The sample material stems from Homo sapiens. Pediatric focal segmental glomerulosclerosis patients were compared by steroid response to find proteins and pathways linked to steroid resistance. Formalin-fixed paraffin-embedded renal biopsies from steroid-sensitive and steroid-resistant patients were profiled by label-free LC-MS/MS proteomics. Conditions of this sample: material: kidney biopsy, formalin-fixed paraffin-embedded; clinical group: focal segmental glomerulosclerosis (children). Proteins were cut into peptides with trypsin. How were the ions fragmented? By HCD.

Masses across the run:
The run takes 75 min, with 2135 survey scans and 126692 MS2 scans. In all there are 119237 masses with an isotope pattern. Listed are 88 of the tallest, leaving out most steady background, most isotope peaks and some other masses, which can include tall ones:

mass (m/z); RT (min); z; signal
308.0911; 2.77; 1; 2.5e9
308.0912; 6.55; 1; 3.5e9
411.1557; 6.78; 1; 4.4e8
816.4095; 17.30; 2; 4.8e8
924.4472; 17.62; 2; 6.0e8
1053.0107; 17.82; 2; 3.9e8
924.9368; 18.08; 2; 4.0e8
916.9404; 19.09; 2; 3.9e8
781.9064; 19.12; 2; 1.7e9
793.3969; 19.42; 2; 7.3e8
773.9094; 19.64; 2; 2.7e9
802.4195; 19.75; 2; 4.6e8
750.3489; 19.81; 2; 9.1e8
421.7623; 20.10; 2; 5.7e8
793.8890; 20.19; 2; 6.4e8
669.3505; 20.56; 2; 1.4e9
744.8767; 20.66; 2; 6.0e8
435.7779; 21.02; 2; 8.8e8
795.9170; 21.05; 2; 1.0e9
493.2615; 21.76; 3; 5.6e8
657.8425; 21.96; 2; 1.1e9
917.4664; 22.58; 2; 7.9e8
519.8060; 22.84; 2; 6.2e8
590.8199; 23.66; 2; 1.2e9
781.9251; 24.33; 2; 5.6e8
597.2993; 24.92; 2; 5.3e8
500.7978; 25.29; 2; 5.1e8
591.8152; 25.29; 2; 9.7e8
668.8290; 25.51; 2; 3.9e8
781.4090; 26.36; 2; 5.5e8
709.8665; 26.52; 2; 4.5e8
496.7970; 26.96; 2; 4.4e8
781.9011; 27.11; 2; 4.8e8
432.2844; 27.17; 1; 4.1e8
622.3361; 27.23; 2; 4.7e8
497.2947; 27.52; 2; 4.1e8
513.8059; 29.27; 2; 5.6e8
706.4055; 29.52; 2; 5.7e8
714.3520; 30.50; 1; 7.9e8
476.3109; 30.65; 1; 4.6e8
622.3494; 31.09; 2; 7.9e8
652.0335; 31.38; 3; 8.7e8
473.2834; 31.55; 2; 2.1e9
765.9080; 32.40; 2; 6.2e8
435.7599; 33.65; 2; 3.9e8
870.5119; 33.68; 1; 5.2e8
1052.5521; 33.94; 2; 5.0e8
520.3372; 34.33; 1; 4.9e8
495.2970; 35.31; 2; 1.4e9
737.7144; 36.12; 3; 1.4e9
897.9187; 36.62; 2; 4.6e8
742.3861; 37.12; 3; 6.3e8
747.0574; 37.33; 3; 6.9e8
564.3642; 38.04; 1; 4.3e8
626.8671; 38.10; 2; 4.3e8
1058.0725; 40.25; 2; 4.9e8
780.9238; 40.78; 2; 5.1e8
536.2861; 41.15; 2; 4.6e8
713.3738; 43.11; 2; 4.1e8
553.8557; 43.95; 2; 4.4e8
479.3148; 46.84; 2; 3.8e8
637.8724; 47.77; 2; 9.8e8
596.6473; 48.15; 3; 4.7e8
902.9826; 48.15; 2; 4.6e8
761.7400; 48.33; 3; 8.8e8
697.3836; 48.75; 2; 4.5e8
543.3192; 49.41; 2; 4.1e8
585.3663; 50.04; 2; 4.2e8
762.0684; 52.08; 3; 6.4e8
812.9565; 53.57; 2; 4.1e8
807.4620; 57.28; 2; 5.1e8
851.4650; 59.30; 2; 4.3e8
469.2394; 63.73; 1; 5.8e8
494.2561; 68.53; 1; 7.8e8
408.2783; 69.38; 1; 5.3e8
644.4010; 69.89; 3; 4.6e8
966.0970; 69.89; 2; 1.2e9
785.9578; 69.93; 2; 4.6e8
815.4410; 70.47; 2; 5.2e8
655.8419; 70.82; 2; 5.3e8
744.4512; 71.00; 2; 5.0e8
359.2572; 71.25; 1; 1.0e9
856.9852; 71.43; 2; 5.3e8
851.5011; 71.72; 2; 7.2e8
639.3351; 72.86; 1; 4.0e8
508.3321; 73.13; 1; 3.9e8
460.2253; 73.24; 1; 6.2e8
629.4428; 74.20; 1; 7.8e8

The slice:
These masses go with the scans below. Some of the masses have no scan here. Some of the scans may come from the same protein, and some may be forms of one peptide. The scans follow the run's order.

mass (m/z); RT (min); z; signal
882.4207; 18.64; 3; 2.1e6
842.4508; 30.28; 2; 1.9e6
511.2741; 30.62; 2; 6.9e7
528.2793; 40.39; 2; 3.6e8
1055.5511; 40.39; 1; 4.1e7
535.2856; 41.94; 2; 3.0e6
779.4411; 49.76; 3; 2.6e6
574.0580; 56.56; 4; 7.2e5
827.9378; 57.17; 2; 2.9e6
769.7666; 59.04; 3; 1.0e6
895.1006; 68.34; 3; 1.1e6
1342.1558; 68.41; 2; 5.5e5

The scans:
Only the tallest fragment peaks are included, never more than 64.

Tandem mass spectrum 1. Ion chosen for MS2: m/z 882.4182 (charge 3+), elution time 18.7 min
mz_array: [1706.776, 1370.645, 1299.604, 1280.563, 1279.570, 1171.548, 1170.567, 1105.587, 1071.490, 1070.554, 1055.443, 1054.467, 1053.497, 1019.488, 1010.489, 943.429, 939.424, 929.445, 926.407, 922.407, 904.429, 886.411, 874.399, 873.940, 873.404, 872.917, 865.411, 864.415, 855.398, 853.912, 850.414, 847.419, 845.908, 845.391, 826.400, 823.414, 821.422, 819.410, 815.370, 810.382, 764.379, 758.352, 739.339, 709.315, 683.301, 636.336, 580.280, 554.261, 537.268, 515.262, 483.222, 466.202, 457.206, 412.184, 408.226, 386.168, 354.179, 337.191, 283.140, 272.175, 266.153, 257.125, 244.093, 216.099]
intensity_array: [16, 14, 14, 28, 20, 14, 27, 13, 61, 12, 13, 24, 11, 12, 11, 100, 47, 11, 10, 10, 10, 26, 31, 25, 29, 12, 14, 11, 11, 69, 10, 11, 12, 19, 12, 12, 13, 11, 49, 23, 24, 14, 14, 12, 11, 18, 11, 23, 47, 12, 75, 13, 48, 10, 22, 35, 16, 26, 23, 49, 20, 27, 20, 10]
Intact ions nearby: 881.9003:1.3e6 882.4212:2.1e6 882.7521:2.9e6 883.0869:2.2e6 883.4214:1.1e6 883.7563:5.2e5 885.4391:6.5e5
Best candidate: (cam)-AQEAPGQAEPPAAAEVQGAGNENEPR
Reliability: medium, 75%
From: Na(+)/H(+) exchange regulatory cofactor NHE-RF1 (NHERF1, O14745), if the peptide is right
Labelled peaks:
272.175,y2
515.262,y4
758.352,y6
815.370,y7
886.411,y8
943.429,y9
1071.490,y10
1170.567,y11
1299.604,y12
1370.645,y13
853.912,y17(2+)
257.125,b2
386.168,b3
457.206,b4
554.261,b5
739.339,b7
810.382,b8
939.424,b9
926.407,y9-NH3
1053.497,y10-H2O
1054.467,y10-NH3
845.391,y17-NH3(2+)
922.407,b9-NH3
216.099,NE-CO internal
244.093,NE internal
266.153,PPA internal
283.140,PGQ internal
337.191,PPAA internal
354.179,APGQ internal
408.226,PPAAA internal
483.222,PGQAE internal
537.268,PPAAAE internal
580.280,PGQAEP internal

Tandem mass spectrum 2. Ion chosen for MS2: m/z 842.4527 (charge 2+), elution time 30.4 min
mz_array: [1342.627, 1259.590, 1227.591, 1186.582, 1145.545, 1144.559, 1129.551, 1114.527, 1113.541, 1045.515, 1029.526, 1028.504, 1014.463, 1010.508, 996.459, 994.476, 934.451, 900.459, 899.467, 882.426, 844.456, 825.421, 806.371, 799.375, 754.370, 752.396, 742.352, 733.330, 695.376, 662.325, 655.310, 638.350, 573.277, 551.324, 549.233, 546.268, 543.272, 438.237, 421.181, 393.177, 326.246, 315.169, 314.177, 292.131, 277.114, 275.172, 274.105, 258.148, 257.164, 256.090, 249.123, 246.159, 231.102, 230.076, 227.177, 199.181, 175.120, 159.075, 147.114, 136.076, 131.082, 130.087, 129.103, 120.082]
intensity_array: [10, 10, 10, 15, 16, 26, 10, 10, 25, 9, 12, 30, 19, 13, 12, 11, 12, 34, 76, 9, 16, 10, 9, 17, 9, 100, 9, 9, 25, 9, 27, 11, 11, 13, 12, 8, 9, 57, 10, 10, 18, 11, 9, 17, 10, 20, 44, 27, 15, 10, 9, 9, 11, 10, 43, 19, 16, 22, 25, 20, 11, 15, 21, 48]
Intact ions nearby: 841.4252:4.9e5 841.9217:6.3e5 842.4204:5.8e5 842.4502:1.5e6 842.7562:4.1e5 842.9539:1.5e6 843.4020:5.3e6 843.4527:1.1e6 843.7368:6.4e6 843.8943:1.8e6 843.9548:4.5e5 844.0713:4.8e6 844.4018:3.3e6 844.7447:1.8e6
Best candidate: LLVVDPETDE(cam)QLQK
Reliability: very low, 15%
Alternative assignments: LLVVDPE(cam)TDEQLQK, very low, 15%; LLVVDPETD(cam)EQLQK, very low, 10%
The site of the modification is ambiguous.
From: Na(+)/H(+) exchange regulatory cofactor NHE-RF1 (NHERF1, O14745), if the peptide is right
Labelled peaks (best match):
147.114,y1
275.172,y2
1144.559,y9
1259.590,y10
227.177,b2
326.246,b3
129.103,y1-H2O
130.087,y1-NH3
257.164,y2-H2O
258.148,y2-NH3
900.459,y7-H2O
199.181,a2

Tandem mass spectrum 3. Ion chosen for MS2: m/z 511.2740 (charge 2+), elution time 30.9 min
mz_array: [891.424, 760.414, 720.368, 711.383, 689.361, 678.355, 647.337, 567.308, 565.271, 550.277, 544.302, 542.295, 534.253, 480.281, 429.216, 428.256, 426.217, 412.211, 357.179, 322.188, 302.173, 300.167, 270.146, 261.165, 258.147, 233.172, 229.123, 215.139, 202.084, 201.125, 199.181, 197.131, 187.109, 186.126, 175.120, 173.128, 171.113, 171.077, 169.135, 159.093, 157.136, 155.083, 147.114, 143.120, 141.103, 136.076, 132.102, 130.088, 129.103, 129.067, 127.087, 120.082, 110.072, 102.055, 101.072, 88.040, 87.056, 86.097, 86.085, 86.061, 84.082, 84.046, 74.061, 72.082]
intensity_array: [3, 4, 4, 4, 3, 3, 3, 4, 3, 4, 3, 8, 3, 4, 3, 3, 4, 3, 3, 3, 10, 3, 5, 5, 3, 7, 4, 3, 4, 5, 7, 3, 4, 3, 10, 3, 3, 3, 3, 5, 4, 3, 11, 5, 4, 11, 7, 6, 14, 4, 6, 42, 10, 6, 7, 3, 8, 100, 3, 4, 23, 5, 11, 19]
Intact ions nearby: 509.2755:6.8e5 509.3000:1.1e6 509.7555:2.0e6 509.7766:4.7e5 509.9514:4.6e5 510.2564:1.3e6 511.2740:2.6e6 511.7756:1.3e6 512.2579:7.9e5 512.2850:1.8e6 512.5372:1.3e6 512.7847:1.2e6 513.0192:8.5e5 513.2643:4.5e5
Best candidate: (cam)-KNELFSNL
Reliability: very low, 35%
From: Na(+)/H(+) exchange regulatory cofactor NHE-RF1 (NHERF1, O14745), if the peptide is right
Labelled peaks:
132.102,y1
186.126,b1
300.167,b2
429.216,b3
542.295,b4
689.361,b5
357.179,NEL internal
84.046,immonium E-H2O
84.082,immonium K-NH3
86.097,immonium L/I
87.056,immonium N
102.055,immonium E
120.082,immonium F

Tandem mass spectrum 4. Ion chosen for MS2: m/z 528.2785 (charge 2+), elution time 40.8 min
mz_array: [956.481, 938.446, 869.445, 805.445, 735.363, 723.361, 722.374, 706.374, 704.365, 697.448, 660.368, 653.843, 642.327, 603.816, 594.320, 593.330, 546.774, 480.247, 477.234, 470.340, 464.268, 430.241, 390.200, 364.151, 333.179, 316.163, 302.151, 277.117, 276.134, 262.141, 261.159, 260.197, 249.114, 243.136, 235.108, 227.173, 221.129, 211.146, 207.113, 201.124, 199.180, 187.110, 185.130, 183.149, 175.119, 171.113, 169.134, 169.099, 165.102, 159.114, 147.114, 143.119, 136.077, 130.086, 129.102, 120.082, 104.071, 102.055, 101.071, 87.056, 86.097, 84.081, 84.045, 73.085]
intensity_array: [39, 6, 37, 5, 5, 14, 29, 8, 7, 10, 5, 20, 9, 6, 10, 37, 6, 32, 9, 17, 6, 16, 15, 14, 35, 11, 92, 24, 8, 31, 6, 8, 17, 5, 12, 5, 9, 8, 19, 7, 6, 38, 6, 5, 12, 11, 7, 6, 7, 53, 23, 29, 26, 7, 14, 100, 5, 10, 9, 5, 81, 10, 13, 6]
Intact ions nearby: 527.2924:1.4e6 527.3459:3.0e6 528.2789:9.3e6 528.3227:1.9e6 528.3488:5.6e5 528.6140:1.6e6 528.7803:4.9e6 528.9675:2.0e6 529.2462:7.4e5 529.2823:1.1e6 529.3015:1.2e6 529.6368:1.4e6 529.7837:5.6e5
Best candidate: VSFELFADK
Reliability: high, 99%
From: Peptidyl-prolyl cis-trans isomerase A (PPIA, P62937)
Labelled peaks:
147.114,y1
262.141,y2
333.179,y3
480.247,y4
593.330,y5
722.374,y6
869.445,y7
956.481,y8
187.110,b2
129.102,y1-H2O
130.086,y1-NH3
704.365,y6-H2O
169.099,b2-H2O
316.163,b3-H2O
159.114,a2
207.113,SF-CO internal
235.108,SF internal
243.136,EL internal
364.151,SFE internal
477.234,SFEL internal
84.045,immonium E-H2O
84.081,immonium K-NH3
86.097,immonium L/I
102.055,immonium E
120.082,immonium F

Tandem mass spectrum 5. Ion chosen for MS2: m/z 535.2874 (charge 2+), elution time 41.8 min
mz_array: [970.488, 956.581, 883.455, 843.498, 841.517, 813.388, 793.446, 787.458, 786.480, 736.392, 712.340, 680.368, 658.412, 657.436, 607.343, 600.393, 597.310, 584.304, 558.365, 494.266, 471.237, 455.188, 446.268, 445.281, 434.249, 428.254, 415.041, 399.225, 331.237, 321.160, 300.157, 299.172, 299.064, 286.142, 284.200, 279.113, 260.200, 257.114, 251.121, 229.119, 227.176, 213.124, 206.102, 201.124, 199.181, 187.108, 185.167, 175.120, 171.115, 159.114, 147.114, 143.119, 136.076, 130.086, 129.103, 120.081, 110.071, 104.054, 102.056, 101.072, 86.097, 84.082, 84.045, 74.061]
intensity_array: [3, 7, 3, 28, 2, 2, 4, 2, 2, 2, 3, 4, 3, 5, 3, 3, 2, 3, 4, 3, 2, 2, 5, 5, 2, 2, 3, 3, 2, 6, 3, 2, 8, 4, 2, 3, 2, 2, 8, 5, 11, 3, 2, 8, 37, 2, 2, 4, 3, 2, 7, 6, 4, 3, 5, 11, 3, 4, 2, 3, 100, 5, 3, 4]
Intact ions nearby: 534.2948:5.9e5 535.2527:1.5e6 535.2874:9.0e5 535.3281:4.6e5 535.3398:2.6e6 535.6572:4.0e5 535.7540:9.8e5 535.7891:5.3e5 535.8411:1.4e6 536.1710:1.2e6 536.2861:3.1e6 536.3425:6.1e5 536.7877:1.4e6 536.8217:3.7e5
Best candidate: none found

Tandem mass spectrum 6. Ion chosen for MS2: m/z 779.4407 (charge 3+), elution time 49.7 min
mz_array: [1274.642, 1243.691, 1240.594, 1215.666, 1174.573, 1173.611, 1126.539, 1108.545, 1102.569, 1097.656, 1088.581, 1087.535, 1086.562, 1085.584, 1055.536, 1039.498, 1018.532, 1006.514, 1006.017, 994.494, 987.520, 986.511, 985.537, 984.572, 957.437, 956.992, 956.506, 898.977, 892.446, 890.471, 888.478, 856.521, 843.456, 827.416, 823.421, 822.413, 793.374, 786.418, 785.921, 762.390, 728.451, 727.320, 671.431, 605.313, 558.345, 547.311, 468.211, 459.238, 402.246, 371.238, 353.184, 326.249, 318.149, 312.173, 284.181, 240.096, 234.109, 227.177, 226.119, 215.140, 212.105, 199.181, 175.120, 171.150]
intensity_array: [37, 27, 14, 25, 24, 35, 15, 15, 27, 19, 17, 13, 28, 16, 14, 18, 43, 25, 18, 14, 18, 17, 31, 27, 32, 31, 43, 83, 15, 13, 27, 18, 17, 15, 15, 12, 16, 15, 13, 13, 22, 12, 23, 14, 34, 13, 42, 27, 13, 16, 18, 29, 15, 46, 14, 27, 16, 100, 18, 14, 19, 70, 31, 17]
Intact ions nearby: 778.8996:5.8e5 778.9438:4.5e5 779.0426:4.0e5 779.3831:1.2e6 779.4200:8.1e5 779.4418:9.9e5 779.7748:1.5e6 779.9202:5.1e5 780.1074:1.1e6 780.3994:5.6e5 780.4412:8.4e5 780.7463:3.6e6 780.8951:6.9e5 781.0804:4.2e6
Best candidate: LLVVDPETDEQLQK(cam)LGVQVR
Reliability: very low, 25%
Alternative assignments: LLVVDPETDE(cam)QLQKLGVQVR, very low, 20%; LLVVDPETD(cam)EQLQKLGVQVR, very low, 15%; LLVVDPE(cam)TDEQLQKLGVQVR, very low, 5%
The site of the modification is ambiguous.
From: Na(+)/H(+) exchange regulatory cofactor NHE-RF1 (NHERF1, O14745), if the peptide is right
Labelled peaks (best match):
175.120,y1
402.246,y3
558.345,y5
671.431,y6
856.521,y7
785.921,y13(2+)
898.977,y15(2+)
956.506,y16(2+)
1006.017,y17(2+)
227.177,b2
326.249,b3
890.471,y15-NH3(2+)
199.181,a2
786.418,y13(2+) M+1
1006.514,y17(2+) M+1

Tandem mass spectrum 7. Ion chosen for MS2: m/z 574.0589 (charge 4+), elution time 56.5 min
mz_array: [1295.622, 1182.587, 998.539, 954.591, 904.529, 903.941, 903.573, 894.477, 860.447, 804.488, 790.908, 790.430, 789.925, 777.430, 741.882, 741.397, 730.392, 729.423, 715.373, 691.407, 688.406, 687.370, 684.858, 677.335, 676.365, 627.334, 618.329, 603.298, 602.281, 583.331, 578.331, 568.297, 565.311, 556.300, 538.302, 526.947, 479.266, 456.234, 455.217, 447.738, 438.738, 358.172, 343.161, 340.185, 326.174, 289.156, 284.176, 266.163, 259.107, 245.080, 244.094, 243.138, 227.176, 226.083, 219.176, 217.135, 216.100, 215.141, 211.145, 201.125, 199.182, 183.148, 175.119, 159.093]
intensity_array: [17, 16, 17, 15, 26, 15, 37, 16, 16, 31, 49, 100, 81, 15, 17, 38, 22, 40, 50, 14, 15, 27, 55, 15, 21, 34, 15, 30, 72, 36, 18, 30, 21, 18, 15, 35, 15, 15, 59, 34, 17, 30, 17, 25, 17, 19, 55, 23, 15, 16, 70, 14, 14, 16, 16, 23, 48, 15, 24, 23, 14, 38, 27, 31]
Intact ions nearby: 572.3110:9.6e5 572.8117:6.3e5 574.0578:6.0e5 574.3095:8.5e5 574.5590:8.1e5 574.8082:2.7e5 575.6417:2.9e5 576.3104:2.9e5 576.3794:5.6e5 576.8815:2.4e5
Best candidate: FPLEDIPLDEK(me)EAAQWLHK
Reliability: very low, 20%
Alternative assignments: FPLEDIPLDE(me)KEAAQWLHK, very low, 10%; FPLEDIPLDEKE(me)AAQWLHK, very low, 10%
The site of the modification is ambiguous.
From: 1-acyl-sn-glycerol-3-phosphate acyltransferase gamma (AGPAT3, Q9NRZ7), if the peptide is right
Labelled peaks (best match):
284.176,y2
583.331,y4
627.334,y10(2+)
684.858,y11(2+)
741.397,y12(2+)
789.925,y13(2+)
526.947,y13(3+)
602.281,b5
715.373,b6
266.163,y2-H2O
618.329,y10-H2O(2+)
217.135,a2
326.174,DIP internal
455.217,PLED internal
159.093,immonium W
790.430,y13(2+) M+1

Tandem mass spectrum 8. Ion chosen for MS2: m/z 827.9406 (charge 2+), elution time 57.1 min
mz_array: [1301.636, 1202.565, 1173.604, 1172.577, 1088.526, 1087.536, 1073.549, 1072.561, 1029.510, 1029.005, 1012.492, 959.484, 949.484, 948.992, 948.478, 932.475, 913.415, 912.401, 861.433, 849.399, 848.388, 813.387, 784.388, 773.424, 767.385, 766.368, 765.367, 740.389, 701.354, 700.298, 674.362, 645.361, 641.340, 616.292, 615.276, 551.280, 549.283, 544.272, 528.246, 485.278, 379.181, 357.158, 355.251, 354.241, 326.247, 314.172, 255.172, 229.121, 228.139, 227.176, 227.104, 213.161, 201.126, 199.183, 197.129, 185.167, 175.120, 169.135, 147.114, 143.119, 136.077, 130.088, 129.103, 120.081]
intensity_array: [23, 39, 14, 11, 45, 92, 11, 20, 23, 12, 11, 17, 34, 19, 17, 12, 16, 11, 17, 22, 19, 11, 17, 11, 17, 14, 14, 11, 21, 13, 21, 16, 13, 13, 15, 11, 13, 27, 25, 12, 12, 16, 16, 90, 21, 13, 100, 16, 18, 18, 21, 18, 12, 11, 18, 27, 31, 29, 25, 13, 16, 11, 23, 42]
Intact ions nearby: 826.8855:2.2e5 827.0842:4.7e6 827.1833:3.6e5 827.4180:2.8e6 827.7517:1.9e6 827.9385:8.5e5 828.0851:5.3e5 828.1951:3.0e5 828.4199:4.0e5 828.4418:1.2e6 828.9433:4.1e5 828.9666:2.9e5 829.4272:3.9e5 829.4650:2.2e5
Best candidate: (fo)-LLVVDPETDEQLQK
Reliability: medium, 80%
From: Na(+)/H(+) exchange regulatory cofactor NHE-RF1 (NHERF1, O14745), if the peptide is right
Labelled peaks:
147.114,y1
645.361,y5
861.433,y7
1087.536,y9
544.272,y9(2+)
1202.565,y10
1301.636,y11
255.172,b2
354.241,b3
129.103,y1-H2O
130.088,y1-NH3
227.176,a2
326.247,a3
314.172,VVD internal

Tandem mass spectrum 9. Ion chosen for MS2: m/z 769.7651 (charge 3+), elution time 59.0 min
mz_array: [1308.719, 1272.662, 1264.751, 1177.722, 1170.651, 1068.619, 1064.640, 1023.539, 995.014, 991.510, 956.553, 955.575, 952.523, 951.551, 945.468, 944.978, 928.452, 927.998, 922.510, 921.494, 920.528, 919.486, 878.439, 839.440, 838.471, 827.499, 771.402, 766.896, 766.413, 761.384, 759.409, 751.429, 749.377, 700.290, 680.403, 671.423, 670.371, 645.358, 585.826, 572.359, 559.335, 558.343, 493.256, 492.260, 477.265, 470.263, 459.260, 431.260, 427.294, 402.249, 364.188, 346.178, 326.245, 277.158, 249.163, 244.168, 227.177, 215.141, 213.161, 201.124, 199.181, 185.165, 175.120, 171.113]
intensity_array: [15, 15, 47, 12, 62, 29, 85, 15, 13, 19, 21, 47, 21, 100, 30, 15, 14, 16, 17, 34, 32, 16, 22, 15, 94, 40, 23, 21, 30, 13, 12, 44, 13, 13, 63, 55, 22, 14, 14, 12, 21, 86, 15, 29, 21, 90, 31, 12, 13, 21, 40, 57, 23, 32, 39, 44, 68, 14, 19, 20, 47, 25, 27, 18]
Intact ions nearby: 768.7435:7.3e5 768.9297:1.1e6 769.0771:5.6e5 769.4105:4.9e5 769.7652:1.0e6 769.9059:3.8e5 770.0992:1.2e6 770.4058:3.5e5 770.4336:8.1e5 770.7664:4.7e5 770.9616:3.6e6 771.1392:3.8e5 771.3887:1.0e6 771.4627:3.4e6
Best candidate: LLVVDPETDEQLQK(fo)LGVQVR
Reliability: low, 40%
From: Na(+)/H(+) exchange regulatory cofactor NHE-RF1 (NHERF1, O14745), if the peptide is right
Labelled peaks:
175.120,y1
402.249,y3
558.343,y5
671.423,y6
955.575,y8
991.510,y17(2+)
227.177,b2
326.245,b3
1308.719,y11-NH3
199.181,a2

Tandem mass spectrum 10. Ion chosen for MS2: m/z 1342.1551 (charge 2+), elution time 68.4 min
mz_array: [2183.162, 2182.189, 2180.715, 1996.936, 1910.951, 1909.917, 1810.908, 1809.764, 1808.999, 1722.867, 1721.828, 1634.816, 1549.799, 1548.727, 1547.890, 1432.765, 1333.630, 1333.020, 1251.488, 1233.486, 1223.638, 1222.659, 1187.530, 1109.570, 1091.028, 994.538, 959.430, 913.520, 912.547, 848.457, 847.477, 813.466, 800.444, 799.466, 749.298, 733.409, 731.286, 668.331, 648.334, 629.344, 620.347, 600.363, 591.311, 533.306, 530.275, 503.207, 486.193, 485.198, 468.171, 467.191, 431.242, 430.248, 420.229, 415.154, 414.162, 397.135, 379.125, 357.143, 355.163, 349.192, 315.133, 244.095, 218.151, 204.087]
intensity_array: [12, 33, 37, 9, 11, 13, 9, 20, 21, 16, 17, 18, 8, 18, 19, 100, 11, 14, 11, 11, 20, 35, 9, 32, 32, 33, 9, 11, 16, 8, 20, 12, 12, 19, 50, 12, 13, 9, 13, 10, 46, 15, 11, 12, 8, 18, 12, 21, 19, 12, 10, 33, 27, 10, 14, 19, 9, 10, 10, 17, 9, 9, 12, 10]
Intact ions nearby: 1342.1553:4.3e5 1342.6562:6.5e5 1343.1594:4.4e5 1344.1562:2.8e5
Best candidate: QDSTAPSSTSSSDPILDFNISLAMAK
Reliability: high, 99%
From: Na(+)/H(+) exchange regulatory cofactor NHE-RF1 (NHERF1, O14745)
Labelled peaks:
218.151,y2
349.192,y3
420.229,y4
533.306,y5
620.347,y6
847.477,y8
994.538,y9
1109.570,y10
1222.659,y11
1432.765,y13
1634.816,y15
1091.028,y21(2+)
244.095,b2
503.207,b5
1251.488,b13
414.162,b4-H2O
415.154,b4-NH3
485.198,b5-H2O
486.193,b5-NH3
1233.486,b13-H2O
1333.630,parent-NH3(2+)

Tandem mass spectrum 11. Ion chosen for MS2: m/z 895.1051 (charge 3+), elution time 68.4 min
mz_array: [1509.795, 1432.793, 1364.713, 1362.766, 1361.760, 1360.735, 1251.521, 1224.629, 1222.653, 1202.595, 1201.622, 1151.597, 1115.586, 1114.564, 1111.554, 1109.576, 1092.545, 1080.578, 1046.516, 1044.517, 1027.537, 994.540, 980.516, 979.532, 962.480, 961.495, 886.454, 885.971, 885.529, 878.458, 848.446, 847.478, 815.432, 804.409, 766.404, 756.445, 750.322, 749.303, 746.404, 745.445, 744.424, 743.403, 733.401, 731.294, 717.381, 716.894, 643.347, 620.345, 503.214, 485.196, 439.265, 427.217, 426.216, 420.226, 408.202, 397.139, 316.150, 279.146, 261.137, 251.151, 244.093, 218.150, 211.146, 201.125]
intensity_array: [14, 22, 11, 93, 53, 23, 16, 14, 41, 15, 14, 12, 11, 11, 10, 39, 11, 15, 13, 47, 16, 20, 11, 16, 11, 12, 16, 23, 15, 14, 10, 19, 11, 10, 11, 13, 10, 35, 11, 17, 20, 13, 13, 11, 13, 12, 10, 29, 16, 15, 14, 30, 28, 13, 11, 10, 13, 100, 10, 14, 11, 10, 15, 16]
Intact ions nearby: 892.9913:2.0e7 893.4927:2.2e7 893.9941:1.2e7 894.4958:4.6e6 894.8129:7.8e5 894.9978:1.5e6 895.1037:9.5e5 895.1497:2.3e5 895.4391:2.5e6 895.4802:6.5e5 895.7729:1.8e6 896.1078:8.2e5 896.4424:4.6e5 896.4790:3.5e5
The same neutral mass as scan 10, in a different charge state and at about the same time. Shared peaks include scan 10's y2, y4, y6, y8, y9, y10, y11 and y13.
Best candidate: QDSTAPSSTSSSDPILDFNISLAMAK
Reliability: fairly high, 90%
From: Na(+)/H(+) exchange regulatory cofactor NHE-RF1 (NHERF1, O14745)
Labelled peaks:
218.150,y2
420.226,y4
620.345,y6
847.478,y8
994.540,y9
1109.576,y10
1222.653,y11
1432.793,y13
716.894,y13(2+)
244.093,b2
503.214,b5
1251.521,b13
201.125,y2-NH3
1092.545,y10-NH3
485.196,b5-H2O

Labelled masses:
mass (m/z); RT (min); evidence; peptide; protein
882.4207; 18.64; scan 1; (cam)-AQEAPGQAEPPAAAEVQGAGNENEPR (uncertain); NHERF1, if the peptide is right
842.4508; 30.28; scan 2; LLVVDPETDE(cam)QLQK (only a guess); NHERF1, if the peptide is right
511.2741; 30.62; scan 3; (cam)-KNELFSNL (only a guess); NHERF1, if the peptide is right
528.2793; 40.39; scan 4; VSFELFADK; PPIA
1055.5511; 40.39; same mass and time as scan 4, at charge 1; VSFELFADK; PPIA
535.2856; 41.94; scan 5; no label; -
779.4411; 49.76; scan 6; LLVVDPETDEQLQK(cam)LGVQVR (only a guess); NHERF1, if the peptide is right
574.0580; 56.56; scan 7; FPLEDIPLDEK(me)EAAQWLHK (only a guess); AGPAT3, if the peptide is right
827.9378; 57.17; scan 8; (fo)-LLVVDPETDEQLQK (uncertain); NHERF1, if the peptide is right
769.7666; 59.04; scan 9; LLVVDPETDEQLQK(fo)LGVQVR (only a guess); NHERF1, if the peptide is right
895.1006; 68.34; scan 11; QDSTAPSSTSSSDPILDFNISLAMAK; NHERF1
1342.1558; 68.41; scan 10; QDSTAPSSTSSSDPILDFNISLAMAK; NHERF1